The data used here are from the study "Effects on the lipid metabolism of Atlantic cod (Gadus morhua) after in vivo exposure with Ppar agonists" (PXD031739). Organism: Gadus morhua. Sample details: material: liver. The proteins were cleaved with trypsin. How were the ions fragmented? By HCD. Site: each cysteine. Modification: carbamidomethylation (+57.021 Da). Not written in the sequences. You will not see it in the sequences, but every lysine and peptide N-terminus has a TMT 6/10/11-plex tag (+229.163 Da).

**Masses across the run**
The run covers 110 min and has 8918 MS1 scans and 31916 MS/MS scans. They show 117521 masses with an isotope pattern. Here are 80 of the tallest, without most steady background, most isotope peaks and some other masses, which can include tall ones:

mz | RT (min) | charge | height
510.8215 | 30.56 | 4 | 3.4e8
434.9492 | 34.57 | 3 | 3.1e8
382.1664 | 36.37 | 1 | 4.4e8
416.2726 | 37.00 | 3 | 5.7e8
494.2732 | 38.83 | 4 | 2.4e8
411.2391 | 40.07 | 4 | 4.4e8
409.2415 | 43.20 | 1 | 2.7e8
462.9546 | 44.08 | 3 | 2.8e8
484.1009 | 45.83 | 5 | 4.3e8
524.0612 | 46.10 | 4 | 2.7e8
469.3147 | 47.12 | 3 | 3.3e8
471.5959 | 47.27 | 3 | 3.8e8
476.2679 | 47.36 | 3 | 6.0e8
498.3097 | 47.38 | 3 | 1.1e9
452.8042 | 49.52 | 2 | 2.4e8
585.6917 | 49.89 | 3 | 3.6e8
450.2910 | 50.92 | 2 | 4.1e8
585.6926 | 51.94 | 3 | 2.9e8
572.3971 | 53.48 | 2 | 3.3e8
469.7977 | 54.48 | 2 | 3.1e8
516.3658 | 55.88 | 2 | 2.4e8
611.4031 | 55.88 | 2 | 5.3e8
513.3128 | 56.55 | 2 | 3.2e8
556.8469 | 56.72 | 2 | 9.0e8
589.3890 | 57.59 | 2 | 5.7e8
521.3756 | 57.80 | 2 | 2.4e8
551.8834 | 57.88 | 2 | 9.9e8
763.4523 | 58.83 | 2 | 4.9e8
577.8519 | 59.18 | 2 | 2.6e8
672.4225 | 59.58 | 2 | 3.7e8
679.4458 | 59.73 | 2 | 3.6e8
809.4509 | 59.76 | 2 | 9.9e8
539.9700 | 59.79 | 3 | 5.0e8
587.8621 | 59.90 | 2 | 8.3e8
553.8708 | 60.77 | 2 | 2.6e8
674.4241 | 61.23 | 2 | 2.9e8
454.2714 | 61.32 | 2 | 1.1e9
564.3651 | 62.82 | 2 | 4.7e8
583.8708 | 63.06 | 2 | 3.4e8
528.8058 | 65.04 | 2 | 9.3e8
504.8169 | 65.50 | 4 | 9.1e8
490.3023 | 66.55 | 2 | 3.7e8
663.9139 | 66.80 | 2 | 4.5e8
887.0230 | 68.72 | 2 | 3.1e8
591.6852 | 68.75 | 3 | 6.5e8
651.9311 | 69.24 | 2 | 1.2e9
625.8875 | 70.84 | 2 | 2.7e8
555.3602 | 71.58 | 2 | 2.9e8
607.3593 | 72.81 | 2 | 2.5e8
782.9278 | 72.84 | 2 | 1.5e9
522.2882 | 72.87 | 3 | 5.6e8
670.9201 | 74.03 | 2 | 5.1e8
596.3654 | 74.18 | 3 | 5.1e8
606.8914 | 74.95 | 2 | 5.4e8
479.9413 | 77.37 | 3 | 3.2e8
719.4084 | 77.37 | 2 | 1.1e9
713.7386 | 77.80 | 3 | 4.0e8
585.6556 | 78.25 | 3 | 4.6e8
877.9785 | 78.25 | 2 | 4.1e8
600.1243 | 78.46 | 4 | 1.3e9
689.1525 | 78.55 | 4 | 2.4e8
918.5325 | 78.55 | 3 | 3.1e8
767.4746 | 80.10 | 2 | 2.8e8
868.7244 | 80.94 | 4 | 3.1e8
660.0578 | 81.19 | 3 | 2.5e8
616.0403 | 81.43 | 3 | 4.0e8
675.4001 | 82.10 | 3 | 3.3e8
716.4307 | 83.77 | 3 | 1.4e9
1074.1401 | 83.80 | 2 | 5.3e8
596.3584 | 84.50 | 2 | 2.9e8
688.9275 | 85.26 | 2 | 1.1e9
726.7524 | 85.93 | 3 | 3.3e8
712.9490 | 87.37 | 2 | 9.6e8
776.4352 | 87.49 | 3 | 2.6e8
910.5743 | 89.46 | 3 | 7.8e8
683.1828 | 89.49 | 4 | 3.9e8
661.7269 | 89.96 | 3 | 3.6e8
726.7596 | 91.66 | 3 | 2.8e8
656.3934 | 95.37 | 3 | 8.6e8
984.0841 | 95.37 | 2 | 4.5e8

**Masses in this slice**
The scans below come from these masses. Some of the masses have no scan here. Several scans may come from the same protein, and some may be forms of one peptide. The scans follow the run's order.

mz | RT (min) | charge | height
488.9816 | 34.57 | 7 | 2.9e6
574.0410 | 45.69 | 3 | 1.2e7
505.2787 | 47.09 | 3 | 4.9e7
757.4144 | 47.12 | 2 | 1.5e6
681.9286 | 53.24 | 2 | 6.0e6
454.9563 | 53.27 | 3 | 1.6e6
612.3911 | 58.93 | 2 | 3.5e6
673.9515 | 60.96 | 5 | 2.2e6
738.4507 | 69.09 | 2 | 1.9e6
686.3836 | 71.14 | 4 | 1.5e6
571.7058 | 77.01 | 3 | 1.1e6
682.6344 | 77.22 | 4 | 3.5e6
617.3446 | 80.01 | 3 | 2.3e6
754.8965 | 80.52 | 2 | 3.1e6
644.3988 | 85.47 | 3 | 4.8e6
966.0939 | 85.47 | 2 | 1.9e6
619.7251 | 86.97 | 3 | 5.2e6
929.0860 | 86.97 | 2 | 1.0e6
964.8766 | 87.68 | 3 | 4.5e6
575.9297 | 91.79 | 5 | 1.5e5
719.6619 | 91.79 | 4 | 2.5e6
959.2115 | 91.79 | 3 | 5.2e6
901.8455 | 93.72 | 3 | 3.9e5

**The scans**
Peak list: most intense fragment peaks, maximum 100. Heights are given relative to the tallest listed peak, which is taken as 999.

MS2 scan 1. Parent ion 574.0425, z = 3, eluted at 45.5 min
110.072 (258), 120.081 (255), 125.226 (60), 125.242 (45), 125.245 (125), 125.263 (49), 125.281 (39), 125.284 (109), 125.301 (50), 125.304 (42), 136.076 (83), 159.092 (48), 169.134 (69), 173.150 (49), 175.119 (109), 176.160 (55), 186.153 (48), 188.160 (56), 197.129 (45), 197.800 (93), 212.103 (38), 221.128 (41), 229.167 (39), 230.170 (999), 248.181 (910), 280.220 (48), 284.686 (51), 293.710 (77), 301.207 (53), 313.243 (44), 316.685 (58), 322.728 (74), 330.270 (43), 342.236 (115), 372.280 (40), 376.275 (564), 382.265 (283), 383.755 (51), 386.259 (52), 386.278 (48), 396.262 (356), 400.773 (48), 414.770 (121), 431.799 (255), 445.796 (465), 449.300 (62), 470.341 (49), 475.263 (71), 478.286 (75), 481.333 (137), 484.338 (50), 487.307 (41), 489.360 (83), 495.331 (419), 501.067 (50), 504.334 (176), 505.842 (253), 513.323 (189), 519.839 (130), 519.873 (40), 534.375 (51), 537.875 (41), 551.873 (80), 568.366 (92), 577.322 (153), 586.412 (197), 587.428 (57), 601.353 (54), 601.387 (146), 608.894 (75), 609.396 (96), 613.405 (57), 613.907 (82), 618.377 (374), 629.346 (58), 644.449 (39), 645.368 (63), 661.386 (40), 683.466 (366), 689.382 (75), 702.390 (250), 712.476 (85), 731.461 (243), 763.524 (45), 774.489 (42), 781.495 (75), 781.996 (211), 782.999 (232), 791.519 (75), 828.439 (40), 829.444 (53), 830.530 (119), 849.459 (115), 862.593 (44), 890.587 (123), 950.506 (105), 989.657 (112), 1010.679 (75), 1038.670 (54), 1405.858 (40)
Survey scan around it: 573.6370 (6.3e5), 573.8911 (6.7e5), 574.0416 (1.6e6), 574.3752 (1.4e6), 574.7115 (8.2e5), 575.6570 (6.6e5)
Peak identities:
imm. F 120.081
whole tag 230.170
b2^2 322.728
y1 376.275
b3^2 396.262
b4^2 445.796
y2-NH3 487.307
b5^2 495.331
y2 504.334
b6^2 551.873
prec-NH3^3 568.366
b1 587.428
y3-NH3 601.353
b7^2 608.894
b7^2 M+1 609.396
y3 618.377
b2 644.449
y4 731.461
a3 763.524
b3-NH3 774.489
b3 791.519
y5 830.530
a4 862.593
b4 890.587
b5 989.657
Interpretation: KGFVVINQK
Chance of being right: 0.99
Source protein: Uncharacterized protein (cct6a, A0A8C5CTH2)

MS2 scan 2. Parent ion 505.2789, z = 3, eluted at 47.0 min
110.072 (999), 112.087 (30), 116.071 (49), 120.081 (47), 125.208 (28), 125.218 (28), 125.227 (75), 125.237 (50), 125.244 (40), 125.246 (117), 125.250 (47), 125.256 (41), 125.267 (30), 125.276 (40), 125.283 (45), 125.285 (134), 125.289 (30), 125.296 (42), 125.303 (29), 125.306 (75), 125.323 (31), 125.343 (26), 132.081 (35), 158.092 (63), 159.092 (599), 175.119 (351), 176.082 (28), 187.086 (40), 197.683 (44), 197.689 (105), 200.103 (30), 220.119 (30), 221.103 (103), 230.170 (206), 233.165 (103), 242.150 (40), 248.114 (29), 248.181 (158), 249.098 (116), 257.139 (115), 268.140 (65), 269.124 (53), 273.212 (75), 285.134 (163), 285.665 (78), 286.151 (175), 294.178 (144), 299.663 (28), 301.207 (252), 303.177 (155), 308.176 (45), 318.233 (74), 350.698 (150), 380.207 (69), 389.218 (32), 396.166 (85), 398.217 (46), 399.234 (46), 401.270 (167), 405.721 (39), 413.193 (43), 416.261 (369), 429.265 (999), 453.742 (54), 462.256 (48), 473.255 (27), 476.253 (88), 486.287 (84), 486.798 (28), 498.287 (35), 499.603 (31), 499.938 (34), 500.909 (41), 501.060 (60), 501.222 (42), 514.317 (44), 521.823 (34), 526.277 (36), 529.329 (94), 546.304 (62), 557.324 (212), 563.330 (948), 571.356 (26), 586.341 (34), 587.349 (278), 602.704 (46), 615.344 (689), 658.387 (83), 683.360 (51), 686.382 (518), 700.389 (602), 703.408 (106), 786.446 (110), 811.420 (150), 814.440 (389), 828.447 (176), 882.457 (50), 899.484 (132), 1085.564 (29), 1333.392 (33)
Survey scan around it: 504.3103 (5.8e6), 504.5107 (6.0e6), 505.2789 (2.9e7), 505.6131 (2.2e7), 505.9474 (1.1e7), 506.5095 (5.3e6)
Peak identities:
imm. H 110.072
imm. R-NH3 112.087
imm. F 120.081
y1-NH3 158.092
imm. W 159.092
y1 175.119
internal-AQ 200.103
whole tag 230.170
internal-IQ 242.150
internal-HF-CO 257.139
a1 273.212
internal-HF 285.134
y2-NH3 286.151
b1 301.207
y2 303.177
y5^2 350.698
internal-FIQ 389.218
internal-HFI 398.217
y3-NH3 399.234
a2 401.270
internal-QHF 413.193
y3 416.261
b2 429.265
b6^2 476.253
prec-NH3^3 499.603
prec-NH3^3 M+1 499.938
internal-QHFI 526.277
y4-NH3 546.304
y4 563.330
a3 587.349
b3 615.344
a4 658.387
y5-NH3 683.360
b4 686.382
y5 700.389
a5 786.446
y6-NH3 811.420
b5 814.440
y6 828.447
y7-NH3 882.457
y7 899.484
y8 1085.564
Interpretation: AQWAQHFIQR
Chance of being right: 0.99
Source protein: Maleylacetoacetate isomerase (GSTZ1, A0A8C5BTI3)

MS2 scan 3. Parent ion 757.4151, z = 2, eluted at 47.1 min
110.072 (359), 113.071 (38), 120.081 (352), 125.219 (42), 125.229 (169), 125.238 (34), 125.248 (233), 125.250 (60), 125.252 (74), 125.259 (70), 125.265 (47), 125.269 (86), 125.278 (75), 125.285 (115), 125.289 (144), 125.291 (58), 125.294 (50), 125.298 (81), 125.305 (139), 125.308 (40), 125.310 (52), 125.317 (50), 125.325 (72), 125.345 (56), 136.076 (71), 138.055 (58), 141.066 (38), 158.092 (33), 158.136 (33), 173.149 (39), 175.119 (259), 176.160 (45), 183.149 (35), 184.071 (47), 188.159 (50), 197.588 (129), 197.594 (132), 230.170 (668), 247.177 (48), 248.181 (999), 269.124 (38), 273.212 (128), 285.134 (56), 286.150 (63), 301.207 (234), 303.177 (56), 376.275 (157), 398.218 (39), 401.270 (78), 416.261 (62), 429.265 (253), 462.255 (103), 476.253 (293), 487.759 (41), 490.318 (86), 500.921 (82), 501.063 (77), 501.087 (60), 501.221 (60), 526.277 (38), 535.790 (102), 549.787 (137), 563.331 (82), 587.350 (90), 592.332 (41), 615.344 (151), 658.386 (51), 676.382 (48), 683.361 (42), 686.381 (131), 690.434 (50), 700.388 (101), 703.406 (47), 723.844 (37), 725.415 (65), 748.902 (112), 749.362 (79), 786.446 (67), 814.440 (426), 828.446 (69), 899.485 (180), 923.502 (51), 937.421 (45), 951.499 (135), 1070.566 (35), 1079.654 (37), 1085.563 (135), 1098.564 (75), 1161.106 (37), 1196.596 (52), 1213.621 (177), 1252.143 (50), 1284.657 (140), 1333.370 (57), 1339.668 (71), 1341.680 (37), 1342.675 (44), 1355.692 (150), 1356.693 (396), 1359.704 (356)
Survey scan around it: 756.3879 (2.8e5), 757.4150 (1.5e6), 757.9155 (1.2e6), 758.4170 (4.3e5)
Same neutral mass as scan 2, in a different charge state and at about the same time. Recurring here: scan 2's y1, y2, y3, y4, y5, y6, y7 and y8.
Peak identities:
imm. H 110.072
imm. F 120.081
y1-NH3 158.092
y1 175.119
whole tag 230.170
a1 273.212
y2-NH3 286.150
b1 301.207
y2 303.177
internal-HFI 398.218
a2 401.270
y3 416.261
b2 429.265
b6^2 476.253
internal-QHFI 526.277
b7^2 549.787
y4 563.331
a3 587.350
b3 615.344
a4 658.386
y5-NH3 683.361
b4 686.381
y5 700.388
prec-NH3^2 748.902
a5 786.446
b5 814.440
y6 828.446
y7 899.485
a6 923.502
b6 951.499
a7 1070.566
y8 1085.563
b7 1098.564
y9-NH3 1196.596
y9 1213.621
Interpretation: AQWAQHFIQR
Chance of being right: 0.99
Source protein: Maleylacetoacetate isomerase (GSTZ1, A0A8C5BTI3)

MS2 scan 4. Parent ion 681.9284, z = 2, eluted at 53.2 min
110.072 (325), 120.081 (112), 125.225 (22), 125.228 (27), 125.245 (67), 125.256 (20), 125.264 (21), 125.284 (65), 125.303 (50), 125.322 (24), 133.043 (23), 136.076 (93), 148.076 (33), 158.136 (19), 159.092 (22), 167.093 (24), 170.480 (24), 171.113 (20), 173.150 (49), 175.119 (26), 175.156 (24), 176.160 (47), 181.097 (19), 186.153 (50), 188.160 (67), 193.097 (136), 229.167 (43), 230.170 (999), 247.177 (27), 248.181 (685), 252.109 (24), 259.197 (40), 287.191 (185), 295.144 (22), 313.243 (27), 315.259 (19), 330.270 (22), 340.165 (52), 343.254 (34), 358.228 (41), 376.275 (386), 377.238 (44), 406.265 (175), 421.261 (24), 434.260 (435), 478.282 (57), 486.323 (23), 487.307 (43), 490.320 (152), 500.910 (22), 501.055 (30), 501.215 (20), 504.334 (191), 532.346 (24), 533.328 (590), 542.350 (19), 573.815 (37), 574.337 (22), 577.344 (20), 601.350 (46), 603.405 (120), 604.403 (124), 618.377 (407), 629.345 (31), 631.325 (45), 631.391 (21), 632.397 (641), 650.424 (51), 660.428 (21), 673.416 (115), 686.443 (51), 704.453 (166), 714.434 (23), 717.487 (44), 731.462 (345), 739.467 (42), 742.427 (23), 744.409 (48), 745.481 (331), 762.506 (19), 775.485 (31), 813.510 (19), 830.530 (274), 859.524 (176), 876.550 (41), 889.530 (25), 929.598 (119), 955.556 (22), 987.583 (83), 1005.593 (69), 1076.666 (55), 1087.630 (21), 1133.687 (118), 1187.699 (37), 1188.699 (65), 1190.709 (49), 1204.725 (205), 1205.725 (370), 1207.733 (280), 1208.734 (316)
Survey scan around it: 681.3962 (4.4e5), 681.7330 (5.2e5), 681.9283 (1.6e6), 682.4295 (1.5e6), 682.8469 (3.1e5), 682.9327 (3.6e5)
Compared with scan 1, the neutral mass is about 357.26 Da lighter. Shared peaks include that scan's y1, y2, y3, y4 and y5. Shifted by that mass: scan 1's b2 to 287.191 (b1 here), b3 to 434.260 (b2 here), b4 to 533.328 (b3 here), b5 to 632.397 (b4 here).
Peak identities:
imm. F 120.081
whole tag 230.170
a1 259.197
b1 287.191
y1 376.275
a2 406.265
b2 434.260
y2-H2O 486.323
y2-NH3 487.307
y2 504.334
b3 533.328
y3-NH3 601.350
a4 604.403
y3 618.377
b4 632.397
prec-NH3^2 673.416
y4-NH3 714.434
a5 717.487
y4 731.462
b5 745.481
y5-NH3 813.510
y5 830.530
b6 859.524
y6 929.598
b7 987.583
y7 1076.666
Interpretation: GFVVINQK
Chance of being right: 0.99
Source protein: Uncharacterized protein (cct6a, A0A8C5CTH2)

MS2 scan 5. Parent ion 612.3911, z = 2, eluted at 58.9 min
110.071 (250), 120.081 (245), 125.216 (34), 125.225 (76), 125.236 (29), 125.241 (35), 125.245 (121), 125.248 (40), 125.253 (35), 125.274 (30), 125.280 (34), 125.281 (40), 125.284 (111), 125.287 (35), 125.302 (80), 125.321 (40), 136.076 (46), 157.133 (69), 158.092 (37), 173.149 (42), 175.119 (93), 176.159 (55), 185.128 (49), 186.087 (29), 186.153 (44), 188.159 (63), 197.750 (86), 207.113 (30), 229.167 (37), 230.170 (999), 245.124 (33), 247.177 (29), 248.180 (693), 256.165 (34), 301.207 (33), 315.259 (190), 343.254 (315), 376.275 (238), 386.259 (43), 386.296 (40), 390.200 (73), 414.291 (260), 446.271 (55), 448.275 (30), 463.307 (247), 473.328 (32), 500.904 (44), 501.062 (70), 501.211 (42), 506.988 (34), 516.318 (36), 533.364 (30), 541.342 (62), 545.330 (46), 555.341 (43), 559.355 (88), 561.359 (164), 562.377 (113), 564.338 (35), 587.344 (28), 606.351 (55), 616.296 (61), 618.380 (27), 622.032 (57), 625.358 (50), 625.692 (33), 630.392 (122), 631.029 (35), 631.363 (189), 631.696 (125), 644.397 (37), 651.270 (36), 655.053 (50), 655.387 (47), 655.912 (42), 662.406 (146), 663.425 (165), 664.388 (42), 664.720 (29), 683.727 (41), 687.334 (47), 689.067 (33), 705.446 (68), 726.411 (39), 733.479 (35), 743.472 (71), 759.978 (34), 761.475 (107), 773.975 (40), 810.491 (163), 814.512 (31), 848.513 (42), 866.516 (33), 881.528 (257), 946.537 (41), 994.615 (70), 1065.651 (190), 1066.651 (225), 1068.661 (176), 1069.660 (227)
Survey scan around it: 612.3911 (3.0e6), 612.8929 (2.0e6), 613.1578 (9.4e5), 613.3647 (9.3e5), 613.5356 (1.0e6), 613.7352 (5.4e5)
Peak identities:
imm. F 120.081
whole tag 230.170
a1 315.259
b1 343.254
y1 376.275
a2 386.296
b2 414.291
y2 463.307
a3 533.364
b3 561.359
y3 562.377
b4-H2O 644.397
b4 662.406
y4 663.425
a5 733.479
b5 761.475
y5 810.491
b6 848.513
y6 881.528
Interpretation: LAFTVSK
Chance of being right: 0.99
Source protein: Cell adhesion molecule 1 (A0A8C5A3A6)

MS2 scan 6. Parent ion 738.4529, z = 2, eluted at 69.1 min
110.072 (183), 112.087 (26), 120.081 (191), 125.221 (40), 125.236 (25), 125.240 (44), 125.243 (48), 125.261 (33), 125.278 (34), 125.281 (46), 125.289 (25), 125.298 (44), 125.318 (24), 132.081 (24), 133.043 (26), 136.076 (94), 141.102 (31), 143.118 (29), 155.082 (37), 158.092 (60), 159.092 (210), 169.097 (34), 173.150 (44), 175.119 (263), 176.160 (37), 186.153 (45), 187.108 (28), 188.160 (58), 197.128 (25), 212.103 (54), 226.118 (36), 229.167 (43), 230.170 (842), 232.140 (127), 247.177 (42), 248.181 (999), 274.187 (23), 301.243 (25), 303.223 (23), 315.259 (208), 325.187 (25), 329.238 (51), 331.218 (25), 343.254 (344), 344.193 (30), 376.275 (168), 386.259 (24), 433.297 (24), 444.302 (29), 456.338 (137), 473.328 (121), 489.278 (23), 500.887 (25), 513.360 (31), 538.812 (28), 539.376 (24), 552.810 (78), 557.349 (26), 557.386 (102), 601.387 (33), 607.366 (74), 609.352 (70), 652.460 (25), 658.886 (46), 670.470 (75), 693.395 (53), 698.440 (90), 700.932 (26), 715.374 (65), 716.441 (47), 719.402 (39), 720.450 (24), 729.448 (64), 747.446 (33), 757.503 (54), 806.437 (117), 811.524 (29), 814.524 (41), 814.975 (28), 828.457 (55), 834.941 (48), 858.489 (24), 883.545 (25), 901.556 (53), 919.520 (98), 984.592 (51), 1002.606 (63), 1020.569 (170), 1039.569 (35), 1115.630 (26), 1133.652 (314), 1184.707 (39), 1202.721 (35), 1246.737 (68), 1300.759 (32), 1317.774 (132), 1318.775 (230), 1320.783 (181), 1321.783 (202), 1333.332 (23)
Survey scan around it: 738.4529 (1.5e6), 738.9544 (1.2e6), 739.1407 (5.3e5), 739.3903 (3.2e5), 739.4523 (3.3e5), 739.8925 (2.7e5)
Peak identities:
imm. R-NH3 112.087
y1-NH3 158.092
y1 175.119
whole tag 230.170
y2 274.187
a1 315.259
b1 343.254
y3-NH3 344.193
b2 456.338
b3-H2O 539.376
b3 557.386
b4-H2O 652.460
b4 670.470
y7 719.402
prec-H2O^2 729.448
b5 757.503
y8 806.437
b6 814.524
b7-H2O 883.545
b7 901.556
y9 919.520
b8-H2O 984.592
b8 1002.606
y10 1020.569
y11 1133.652
b10-H2O 1184.707
b10 1202.721
Interpretation: ILTLSGSTLSVR
Chance of being right: 0.99
Source protein: L antigen family member 3 (lage3, A0A8C5AJL7)

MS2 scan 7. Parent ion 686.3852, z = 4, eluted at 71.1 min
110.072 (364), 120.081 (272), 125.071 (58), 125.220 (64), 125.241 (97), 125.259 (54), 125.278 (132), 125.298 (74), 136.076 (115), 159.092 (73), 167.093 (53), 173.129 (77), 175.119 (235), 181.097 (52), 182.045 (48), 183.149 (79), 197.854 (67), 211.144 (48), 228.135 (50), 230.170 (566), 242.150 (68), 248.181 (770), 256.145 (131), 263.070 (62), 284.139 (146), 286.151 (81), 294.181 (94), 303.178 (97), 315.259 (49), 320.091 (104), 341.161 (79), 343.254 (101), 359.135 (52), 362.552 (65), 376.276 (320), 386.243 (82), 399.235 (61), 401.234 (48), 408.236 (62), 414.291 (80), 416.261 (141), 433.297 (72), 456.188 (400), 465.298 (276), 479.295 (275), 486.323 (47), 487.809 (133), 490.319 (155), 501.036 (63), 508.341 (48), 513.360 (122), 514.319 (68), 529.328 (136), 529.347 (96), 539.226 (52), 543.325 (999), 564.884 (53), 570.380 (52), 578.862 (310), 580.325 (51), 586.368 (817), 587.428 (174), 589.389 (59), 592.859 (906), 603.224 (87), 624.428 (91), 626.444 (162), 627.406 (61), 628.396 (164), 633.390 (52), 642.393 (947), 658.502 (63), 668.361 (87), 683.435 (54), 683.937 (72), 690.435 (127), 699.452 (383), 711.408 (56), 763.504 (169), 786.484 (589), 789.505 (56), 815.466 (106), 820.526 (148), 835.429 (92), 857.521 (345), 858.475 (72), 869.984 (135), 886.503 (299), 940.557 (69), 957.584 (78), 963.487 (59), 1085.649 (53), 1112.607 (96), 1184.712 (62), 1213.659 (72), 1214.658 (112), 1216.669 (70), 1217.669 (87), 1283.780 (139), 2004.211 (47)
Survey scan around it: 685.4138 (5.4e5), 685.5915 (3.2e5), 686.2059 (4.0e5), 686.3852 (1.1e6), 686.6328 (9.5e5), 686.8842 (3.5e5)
Peak identities:
imm. H 110.072
imm. W 159.092
y1 175.119
internal-QV 228.135
whole tag 230.170
internal-LQ 242.150
internal-PW-CO 256.145
internal-DM(ox) 263.070
internal-PW 284.139
y2-NH3 286.151
y2 303.178
a1 315.259
internal-GDM(ox) 320.091
internal-PWG 341.161
b1 343.254
internal-WGD 359.135
b8^3 362.552
y3-NH3 399.235
y3 416.261
internal-PWGD 456.188
b7^2 479.295
b3 513.360
y4 529.347
b8^2 543.325
b14^3 580.325
y5 586.368
b9^2 592.859
internal-PWGDM(ox) 603.224
b4 626.444
b10-H2O^2 633.390
b10^2 642.393
y6 699.452
b5 763.504
y7 786.484
b6 820.526
y8 857.521
b14^2 869.984
y9-CH4SO 940.557
b7 957.584
b8 1085.649
y11-CH4SO 1112.607
b9 1184.712
b10 1283.780
Interpretation: IGLIHGHQVVPWGDM(ox)ASLGLLQR
Chance of being right: 0.99
Source protein: Vacuolar protein sorting-associated protein 29 (A0A8C4ZZH3)

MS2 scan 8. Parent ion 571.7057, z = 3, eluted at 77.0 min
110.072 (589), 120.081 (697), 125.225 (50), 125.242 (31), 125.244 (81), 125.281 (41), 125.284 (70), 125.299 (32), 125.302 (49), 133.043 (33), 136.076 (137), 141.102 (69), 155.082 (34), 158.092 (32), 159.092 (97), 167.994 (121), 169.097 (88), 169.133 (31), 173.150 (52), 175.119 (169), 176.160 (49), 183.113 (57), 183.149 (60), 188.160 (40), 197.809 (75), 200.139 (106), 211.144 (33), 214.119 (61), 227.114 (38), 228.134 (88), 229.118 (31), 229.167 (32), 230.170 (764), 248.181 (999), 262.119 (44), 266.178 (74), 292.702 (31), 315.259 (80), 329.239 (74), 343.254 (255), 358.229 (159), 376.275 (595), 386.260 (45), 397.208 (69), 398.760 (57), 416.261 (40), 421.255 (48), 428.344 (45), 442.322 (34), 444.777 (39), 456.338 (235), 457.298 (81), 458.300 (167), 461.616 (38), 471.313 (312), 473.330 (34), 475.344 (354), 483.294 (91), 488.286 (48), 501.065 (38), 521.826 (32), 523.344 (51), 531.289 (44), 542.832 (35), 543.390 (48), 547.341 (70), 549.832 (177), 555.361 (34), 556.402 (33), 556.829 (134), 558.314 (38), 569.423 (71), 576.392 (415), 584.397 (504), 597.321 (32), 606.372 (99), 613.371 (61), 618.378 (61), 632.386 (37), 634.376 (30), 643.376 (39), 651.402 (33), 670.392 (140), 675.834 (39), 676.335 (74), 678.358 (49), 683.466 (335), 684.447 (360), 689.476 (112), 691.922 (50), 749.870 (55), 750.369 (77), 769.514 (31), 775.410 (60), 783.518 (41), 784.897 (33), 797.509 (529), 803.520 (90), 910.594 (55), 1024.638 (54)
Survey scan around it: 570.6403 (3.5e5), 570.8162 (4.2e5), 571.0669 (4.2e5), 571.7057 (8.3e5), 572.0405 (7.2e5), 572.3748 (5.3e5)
Peak identities:
whole tag 230.170
b1 358.229
y1 376.275
b2 471.313
y2 475.344
a3 556.402
y3 576.392
b3 584.397
b4 683.466
y4 689.476
a5 769.514
b5 797.509
y5 803.520
b6 910.594
b7 1024.638
Interpretation: QLLVNINLTVK
Chance of being right: 0.99
Source protein: Ssu-2 homolog, related sequence 1 (ssuh2rs1, A0A8C5CLU1)

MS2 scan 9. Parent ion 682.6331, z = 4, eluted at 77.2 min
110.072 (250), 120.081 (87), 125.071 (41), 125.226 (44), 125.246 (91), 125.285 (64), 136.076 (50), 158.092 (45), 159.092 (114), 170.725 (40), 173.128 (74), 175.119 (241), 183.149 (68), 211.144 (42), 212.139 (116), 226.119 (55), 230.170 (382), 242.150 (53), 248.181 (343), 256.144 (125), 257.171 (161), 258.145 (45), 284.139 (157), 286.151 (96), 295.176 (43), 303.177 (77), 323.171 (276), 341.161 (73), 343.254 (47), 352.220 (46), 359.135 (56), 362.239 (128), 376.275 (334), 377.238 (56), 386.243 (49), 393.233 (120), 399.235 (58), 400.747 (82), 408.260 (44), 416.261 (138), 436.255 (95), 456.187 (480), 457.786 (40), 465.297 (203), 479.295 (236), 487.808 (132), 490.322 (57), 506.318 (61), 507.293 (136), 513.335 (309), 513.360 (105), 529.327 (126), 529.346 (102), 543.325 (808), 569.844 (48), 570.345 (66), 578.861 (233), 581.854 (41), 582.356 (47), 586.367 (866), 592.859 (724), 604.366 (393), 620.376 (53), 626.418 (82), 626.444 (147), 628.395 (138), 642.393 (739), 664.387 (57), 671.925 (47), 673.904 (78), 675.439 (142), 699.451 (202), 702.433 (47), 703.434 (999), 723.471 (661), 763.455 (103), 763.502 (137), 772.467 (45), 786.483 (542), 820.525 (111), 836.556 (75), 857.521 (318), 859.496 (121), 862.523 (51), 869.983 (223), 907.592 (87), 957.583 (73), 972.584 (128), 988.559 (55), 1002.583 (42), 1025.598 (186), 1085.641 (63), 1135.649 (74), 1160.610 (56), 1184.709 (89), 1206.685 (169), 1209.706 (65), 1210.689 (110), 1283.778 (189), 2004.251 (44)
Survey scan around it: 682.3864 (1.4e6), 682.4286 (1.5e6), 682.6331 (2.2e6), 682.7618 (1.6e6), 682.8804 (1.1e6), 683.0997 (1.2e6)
Peak identities:
imm. H 110.072
y1-NH3 158.092
imm. W 159.092
y1 175.119
whole tag 230.170
internal-LQ 242.150
internal-PW-CO 256.144
internal-SLG 258.145
internal-PW 284.139
y2-NH3 286.151
y2 303.177
internal-PWG 341.161
b1 343.254
internal-WGD 359.135
y3-NH3 399.235
y3 416.261
internal-PWGD 456.187
b7^2 479.295
b3 513.360
y4 529.346
b8^2 543.325
y5 586.367
b9^2 592.859
b4 626.444
b10^2 642.393
y6 699.451
b5 763.502
y7 786.483
b6 820.525
y8 857.521
b14^2 869.983
b7 957.583
y9 988.559
b8 1085.641
y11 1160.610
b9 1184.709
b10 1283.778
Interpretation: IGLIHGHQVVPWGDMASLGLLQR selected as M+1
Chance of being right: 0.99
Source protein: Vacuolar protein sorting-associated protein 29 (A0A8C4ZZH3)

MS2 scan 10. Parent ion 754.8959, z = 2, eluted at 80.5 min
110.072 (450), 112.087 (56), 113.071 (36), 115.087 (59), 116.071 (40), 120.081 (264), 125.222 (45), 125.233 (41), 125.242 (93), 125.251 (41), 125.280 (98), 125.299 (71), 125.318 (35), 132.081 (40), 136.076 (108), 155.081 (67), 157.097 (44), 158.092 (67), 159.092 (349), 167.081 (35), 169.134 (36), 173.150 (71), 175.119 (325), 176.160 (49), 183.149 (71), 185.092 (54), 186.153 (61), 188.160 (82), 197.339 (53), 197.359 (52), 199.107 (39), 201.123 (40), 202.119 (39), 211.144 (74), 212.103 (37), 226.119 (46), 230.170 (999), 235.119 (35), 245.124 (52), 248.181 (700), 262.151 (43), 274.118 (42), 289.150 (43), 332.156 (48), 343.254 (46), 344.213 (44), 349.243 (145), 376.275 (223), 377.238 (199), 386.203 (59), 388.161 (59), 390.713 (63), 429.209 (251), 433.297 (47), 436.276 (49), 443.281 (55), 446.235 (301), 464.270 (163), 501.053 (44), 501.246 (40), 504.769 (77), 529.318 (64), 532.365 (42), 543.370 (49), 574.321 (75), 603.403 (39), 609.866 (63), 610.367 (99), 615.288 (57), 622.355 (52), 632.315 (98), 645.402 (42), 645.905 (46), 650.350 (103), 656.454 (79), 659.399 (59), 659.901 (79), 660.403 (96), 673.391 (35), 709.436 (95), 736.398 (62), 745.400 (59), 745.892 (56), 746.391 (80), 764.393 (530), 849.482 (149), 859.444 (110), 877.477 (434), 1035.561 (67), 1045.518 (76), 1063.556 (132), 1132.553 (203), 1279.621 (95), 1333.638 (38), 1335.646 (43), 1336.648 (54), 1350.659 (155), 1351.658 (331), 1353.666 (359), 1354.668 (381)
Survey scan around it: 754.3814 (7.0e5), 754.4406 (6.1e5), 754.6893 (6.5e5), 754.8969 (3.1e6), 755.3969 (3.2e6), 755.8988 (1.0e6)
Peak identities:
imm. R-NH3 112.087
imm. F 120.081
y1-NH3 158.092
imm. W 159.092
y1 175.119
whole tag 230.170
y2-NH3 245.124
y2 262.151
y3-NH3 332.156
a1 349.243
b1 377.238
internal-SWN 388.161
y4-NH3 429.209
a2 436.276
y4 446.235
b2 464.270
internal-SWNL 501.246
y5-NH3 615.288
a3 622.355
y5 632.315
b3 650.350
a4 736.398
y6 745.400
prec-H2O^2 745.892
prec-H2O^2 M+1 746.391
b4 764.393
a5 849.482
y7 859.444
b5 877.477
a6 1035.561
y8 1045.518
b6 1063.556
y9 1132.553
Interpretation: FSWNLWPSSR
Chance of being right: 0.99
Source protein: Protein transport protein SEC23 (sec23b, A0A8C5BPS2)

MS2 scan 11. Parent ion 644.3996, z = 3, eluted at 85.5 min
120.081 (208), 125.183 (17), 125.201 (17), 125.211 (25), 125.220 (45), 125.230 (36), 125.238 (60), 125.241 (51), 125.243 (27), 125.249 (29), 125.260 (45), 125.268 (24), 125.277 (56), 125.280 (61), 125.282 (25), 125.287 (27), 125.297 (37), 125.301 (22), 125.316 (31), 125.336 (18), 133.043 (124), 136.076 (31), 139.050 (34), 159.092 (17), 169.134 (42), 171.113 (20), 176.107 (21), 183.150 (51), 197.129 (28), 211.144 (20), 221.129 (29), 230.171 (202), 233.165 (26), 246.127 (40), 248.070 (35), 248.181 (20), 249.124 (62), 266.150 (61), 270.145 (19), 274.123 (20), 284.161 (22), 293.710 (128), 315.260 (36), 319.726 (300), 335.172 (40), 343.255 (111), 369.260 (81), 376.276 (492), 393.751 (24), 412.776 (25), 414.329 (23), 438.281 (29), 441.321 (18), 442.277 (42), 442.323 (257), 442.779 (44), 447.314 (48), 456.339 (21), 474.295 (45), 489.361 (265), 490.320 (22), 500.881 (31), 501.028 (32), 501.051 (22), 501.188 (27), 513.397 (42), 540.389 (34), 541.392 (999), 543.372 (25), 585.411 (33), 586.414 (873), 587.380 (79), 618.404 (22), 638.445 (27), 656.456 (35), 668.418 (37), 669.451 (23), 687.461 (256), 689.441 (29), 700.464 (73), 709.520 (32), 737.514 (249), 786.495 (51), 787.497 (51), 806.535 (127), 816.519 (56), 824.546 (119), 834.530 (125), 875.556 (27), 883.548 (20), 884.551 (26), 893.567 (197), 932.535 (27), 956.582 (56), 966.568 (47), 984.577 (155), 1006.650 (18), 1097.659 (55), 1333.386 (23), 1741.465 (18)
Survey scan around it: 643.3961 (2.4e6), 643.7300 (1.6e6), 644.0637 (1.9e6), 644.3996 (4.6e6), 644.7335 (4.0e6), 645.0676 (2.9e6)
Peak identities:
imm. F 120.081
imm. C(cam) 133.043
internal-VP-CO 169.134
internal-PL-CO 183.150
internal-VP 197.129
internal-PL 211.144
internal-FT-CO 221.129
whole tag 230.171
internal-CL-CO 246.127
internal-SC 248.070
internal-FT 249.124
internal-PVS-H2O 266.150
internal-CL 274.123
internal-PVS 284.161
y3^2 293.710
a1 315.260
b1 343.255
y1 376.276
a2 414.329
b2 442.323
y2 489.361
a3 513.397
b3 541.392
y3 586.414
b4 638.445
y4-H2O 669.451
y4 687.461
a5 709.520
b5 737.514
b6-H2O 806.535
y5-H2O 816.519
b6 824.546
y5 834.530
a7 956.582
b7-H2O 966.568
b7 984.577
b8 1097.659
Interpretation: LVVPVSCLFTPLK
Chance of being right: 0.99
Source protein: Protein transport protein SEC23 (sec23b, A0A8C5BPS2)

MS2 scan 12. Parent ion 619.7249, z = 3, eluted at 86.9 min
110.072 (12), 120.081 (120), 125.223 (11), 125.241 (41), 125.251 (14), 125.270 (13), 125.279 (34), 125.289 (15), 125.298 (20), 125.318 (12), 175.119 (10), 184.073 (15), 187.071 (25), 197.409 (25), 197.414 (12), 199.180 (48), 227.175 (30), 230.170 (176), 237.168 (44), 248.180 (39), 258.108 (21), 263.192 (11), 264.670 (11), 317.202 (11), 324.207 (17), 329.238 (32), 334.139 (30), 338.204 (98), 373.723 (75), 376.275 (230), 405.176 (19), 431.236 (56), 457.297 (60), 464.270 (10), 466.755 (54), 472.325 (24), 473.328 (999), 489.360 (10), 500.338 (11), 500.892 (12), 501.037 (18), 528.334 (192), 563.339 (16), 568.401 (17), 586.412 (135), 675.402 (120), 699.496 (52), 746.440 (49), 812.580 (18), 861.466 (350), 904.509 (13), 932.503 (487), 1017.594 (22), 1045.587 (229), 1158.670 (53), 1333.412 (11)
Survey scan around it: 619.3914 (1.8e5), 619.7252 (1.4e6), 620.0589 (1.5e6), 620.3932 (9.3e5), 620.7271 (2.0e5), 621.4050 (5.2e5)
Peak identities:
imm. F 120.081
internal-AD 187.071
internal-LL-CO 199.180
internal-LL 227.175
whole tag 230.170
y2^2 237.168
internal-ADA 258.108
b1 329.238
internal-FAD 334.139
y1 376.275
internal-AFAD 405.176
b2 457.297
y2 473.328
a3 500.338
b3 528.334
y3-H2O 568.401
y3 586.412
b4 675.402
y4 699.496
b5 746.440
y5 812.580
b6 861.466
a7 904.509
b7 932.503
a8 1017.594
b8 1045.587
b9 1158.670
Interpretation: VQAFADALLIIPK
Chance of being right: 0.99
Source protein: Uncharacterized protein (cct6a, A0A8C5CTH2)

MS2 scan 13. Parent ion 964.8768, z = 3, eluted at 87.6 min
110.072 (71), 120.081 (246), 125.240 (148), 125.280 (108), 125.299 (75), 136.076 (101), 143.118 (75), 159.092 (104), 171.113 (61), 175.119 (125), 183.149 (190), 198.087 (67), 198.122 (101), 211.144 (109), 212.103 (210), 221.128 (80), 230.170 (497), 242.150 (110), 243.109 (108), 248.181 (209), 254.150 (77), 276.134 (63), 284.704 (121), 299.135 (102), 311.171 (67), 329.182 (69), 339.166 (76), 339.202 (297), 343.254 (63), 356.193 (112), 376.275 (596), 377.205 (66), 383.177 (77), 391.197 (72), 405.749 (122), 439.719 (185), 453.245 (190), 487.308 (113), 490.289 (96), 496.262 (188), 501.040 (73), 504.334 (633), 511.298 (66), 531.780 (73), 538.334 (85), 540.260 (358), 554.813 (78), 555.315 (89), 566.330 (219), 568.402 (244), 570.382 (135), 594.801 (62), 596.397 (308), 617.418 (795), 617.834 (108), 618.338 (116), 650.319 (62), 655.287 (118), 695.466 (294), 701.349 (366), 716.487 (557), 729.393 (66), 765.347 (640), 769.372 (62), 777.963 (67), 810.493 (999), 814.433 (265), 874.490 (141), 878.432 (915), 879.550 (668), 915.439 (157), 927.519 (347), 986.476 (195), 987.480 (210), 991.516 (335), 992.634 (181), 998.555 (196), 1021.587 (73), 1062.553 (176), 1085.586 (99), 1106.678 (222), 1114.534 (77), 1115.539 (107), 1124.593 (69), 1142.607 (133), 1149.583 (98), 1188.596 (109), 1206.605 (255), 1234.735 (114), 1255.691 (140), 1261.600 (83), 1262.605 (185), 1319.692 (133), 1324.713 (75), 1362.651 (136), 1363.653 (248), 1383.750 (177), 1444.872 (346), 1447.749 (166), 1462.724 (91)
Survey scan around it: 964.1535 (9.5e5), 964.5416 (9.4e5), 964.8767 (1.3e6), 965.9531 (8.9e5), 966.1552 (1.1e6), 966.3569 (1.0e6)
Peak identities:
imm. Y 136.076
whole tag 230.170
internal-IASG 329.182
internal-IQP 339.202
internal-LQN 356.193
y1 376.275
b1 377.205
internal-NLY 391.197
internal-PLQN 453.245
y2-NH3 487.308
b2 490.289
y2 504.334
internal-PLQNL 566.330
y3 617.418
b3 650.319
b4-CH4SO 701.349
y4 716.487
internal-PLQNLY 729.393
b4 765.347
b5-CH4SO 814.433
b5 878.432
y5 879.550
b6-CH4SO 927.519
b6 991.516
y6 992.634
b7-CH4SO 998.555
b7 1062.553
b8-CH4SO 1085.586
y7 1106.678
b9-CH4SO 1142.607
b8 1149.583
b9-H2O 1188.596
b9 1206.605
y8 1234.735
b10-CH4SO 1255.691
b10 1319.692
b11-CH4SO 1383.750
y10 1444.872
b11 1447.749
Interpretation: M(ox)ICDIIASGIQPLQNLYVIQK selected as M+1
Chance of being right: 0.99
Source protein: Maleylacetoacetate isomerase (GSTZ1, A0A8C5BTI3)

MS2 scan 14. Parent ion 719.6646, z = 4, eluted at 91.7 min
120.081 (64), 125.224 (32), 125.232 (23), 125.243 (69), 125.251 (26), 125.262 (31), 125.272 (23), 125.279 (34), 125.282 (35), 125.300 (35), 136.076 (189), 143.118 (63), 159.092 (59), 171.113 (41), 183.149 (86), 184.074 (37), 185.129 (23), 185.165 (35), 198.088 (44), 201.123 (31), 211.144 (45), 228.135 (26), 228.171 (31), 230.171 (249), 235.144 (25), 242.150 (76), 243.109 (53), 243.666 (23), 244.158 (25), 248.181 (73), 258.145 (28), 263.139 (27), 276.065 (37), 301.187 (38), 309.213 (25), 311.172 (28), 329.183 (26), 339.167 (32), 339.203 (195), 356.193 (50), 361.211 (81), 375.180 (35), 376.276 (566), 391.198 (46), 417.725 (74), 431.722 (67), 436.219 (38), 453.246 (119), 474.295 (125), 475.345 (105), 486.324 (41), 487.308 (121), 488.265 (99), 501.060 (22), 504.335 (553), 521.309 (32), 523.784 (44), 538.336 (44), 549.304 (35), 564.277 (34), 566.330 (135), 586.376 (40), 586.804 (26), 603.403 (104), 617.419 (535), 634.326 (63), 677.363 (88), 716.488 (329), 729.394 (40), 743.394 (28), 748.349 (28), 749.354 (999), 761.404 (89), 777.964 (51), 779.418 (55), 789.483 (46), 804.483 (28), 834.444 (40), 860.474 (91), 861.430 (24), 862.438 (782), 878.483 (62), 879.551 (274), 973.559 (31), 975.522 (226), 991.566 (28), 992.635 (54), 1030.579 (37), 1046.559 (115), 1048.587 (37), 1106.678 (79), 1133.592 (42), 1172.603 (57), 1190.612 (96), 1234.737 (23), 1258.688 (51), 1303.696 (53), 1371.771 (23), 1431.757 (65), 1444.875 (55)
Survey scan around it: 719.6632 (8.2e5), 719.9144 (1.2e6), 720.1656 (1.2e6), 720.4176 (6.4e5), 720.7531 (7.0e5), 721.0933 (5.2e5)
Peak identities:
imm. Y 136.076
internal-GI-CO 143.118
internal-GI 171.113
internal-PL-CO 183.149
internal-IA 185.129
internal-PL 211.144
internal-NL 228.135
whole tag 230.171
internal-YV-CO 235.144
internal-IQ 242.150
internal-QN 243.109
y2-NH3^2 244.158
internal-SGI 258.145
internal-YV 263.139
internal-CD 276.065
y3^2 309.213
internal-IASG 329.183
internal-IQP 339.203
internal-LQN 356.193
b1 361.211
y1 376.276
internal-NLY 391.198
internal-PLQN 453.246
b2 474.295
y2-H2O 486.324
y2-NH3 487.308
y2 504.335
internal-PLQNL 566.330
y3 617.419
b3 634.326
y4 716.488
internal-PLQNLY 729.394
b4 749.354
a5 834.444
b5 862.438
y5 879.551
b6 975.522
y6 992.635
b7 1046.559
y7 1106.678
b8 1133.592
b9-H2O 1172.603
b9 1190.612
y8 1234.737
b10 1303.696
b11 1431.757
y10 1444.875
Interpretation: MICDIIASGIQPLQNLYVIQK
Chance of being right: 0.90
Source protein: Maleylacetoacetate isomerase (GSTZ1, A0A8C5BTI3)

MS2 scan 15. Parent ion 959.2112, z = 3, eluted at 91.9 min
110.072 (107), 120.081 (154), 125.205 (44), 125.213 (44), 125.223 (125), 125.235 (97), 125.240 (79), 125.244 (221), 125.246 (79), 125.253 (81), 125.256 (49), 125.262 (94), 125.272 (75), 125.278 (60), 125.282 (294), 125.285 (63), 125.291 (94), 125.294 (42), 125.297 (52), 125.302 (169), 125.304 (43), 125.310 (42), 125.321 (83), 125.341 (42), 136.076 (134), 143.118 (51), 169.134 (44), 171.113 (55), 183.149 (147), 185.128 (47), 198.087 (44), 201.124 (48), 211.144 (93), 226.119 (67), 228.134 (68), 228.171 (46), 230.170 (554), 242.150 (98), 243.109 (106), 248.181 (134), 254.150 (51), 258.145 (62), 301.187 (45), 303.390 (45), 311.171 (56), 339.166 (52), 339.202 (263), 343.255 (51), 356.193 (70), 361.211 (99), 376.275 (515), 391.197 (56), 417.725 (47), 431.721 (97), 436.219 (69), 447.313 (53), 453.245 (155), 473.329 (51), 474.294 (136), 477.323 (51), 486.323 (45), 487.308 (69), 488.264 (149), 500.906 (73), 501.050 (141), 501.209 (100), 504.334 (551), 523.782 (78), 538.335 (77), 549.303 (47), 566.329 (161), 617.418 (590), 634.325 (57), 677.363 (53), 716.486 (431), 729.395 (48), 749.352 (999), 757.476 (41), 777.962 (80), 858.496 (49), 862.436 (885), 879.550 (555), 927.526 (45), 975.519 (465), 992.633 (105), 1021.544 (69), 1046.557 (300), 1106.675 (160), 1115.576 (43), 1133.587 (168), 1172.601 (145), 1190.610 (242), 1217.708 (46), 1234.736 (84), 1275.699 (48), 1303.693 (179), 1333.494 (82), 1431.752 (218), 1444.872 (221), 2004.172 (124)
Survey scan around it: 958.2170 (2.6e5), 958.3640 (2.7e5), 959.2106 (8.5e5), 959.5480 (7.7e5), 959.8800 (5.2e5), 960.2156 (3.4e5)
The same neutral mass as scan 14, in a different charge state and at about the same time. Shared peaks include that scan's y2, y3, y4, y5, y6, y7, y8 and y10.
Peak identities:
imm. Y 136.076
internal-GI-CO 143.118
internal-GI 171.113
internal-PL-CO 183.149
internal-IA 185.128
internal-PL 211.144
internal-QP 226.119
internal-NL 228.134
whole tag 230.170
internal-IQ 242.150
internal-QN 243.109
internal-SGI 258.145
internal-IQP 339.202
internal-LQN 356.193
b1 361.211
y1 376.275
internal-NLY 391.197
internal-PLQN 453.245
b2 474.294
y2-H2O 486.323
y2-NH3 487.308
y2 504.334
internal-PLQNL 566.329
y3 617.418
b3 634.325
y4 716.486
internal-PLQNLY 729.395
b4 749.352
b5 862.436
y5 879.550
b6 975.519
y6 992.633
b7 1046.557
y7 1106.675
b8-H2O 1115.576
b8 1133.587
b9-H2O 1172.601
b9 1190.610
y8-NH3 1217.708
y8 1234.736
a10 1275.699
b10 1303.693
b11 1431.752
y10 1444.872
Interpretation: MICDIIASGIQPLQNLYVIQK
Chance of being right: 0.99
Source protein: Maleylacetoacetate isomerase (GSTZ1, A0A8C5BTI3)

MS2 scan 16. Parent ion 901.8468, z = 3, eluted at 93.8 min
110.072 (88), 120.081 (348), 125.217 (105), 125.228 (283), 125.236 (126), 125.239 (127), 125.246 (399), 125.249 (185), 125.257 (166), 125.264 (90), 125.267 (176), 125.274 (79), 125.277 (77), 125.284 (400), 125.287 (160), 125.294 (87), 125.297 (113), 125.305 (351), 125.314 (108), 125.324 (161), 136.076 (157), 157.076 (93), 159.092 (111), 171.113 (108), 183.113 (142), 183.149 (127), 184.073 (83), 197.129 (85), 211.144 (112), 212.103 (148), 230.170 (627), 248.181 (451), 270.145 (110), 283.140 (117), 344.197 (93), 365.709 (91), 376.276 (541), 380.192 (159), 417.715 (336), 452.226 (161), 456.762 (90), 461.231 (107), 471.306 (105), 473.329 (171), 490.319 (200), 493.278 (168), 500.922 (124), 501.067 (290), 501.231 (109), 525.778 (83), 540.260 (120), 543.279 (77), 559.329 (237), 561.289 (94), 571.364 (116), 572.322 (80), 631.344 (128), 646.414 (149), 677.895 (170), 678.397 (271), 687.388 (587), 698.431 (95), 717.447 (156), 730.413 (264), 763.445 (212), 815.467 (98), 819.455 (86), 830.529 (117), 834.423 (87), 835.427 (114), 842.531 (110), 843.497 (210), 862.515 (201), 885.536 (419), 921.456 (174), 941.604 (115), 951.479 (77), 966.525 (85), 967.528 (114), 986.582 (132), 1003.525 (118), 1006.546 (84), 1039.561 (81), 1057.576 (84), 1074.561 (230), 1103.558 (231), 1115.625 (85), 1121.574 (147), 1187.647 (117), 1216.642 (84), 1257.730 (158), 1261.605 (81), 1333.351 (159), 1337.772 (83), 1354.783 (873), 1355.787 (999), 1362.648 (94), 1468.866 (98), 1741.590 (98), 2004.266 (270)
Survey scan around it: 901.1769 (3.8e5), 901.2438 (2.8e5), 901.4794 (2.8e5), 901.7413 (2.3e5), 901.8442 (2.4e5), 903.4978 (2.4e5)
Peak identities:
imm. F 120.081
whole tag 230.170
internal-PNA 283.140
internal-PPNA 380.192
internal-PPNAL 493.278
b3 559.329
y13^2 677.895
y13^2 M+1 678.397
b4 687.388
y7 763.445
b5 834.423
b5 M+1 835.427
y8 862.515
b6 921.456
b8-CH4SO 1057.576
b8-H2O 1103.558
b8 1121.574
b9-H2O 1216.642
y12 1257.730
y13 1354.783
y13 M+1 1355.787
Interpretation: ESLQM(ox)SLSLLPPNALVGLITFGR selected as M+2
Chance of being right: 0.90
Source protein: Protein transport protein SEC23 (sec23b, A0A8C5BPS2)

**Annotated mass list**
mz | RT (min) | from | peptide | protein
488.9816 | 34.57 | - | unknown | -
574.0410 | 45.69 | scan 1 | KGFVVINQK | cct6a
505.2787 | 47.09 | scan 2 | AQWAQHFIQR | GSTZ1
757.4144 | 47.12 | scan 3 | AQWAQHFIQR | GSTZ1
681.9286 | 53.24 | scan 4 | GFVVINQK | cct6a
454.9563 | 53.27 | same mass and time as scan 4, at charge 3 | GFVVINQK | cct6a
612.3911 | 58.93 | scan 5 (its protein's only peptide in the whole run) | LAFTVSK | Cell adhesion molecule 1 (A0A8C5A3A6) (rests on one peptide)
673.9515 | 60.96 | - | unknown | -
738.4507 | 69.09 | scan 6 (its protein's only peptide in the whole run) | ILTLSGSTLSVR | lage3 (rests on one peptide)
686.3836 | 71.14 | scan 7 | IGLIHGHQVVPWGDM(ox)ASLGLLQR | Vacuolar protein sorting-associated protein 29 (A0A8C4ZZH3)
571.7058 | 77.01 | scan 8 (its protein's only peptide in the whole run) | QLLVNINLTVK | ssuh2rs1 (rests on one peptide)
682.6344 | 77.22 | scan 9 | IGLIHGHQVVPWGDMASLGLLQR selected as M+1 | Vacuolar protein sorting-associated protein 29 (A0A8C4ZZH3)
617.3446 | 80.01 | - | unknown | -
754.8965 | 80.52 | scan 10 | FSWNLWPSSR | sec23b
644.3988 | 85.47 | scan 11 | LVVPVSCLFTPLK | sec23b
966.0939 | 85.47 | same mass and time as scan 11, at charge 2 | LVVPVSCLFTPLK | sec23b
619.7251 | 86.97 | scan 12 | VQAFADALLIIPK | cct6a
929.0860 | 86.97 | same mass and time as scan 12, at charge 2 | VQAFADALLIIPK | cct6a
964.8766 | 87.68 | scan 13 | M(ox)ICDIIASGIQPLQNLYVIQK selected as M+1 | GSTZ1
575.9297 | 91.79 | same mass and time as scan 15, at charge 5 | MICDIIASGIQPLQNLYVIQK | GSTZ1
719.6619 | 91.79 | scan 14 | MICDIIASGIQPLQNLYVIQK | GSTZ1
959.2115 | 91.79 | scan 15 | MICDIIASGIQPLQNLYVIQK | GSTZ1
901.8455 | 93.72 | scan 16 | ESLQM(ox)SLSLLPPNALVGLITFGR selected as M+2 | sec23b

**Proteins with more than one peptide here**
- Scans 1, 4 and 12: 3 peptides of Uncharacterized protein (cct6a, A0A8C5CTH2). These scans cover residues 301-309 and 451-463 of its 545 residues.
- Scans 2, 3, 13, 14 and 15: 2 peptides of Maleylacetoacetate isomerase (GSTZ1, A0A8C5BTI3). These scans cover residues 106-126 and 132-141 of its 220 residues.
- Scans 10, 11 and 16: 3 peptides of Protein transport protein SEC23 (sec23b, A0A8C5BPS2). These scans cover residues 19-28, 34-46 and 149-171 of its 766 residues.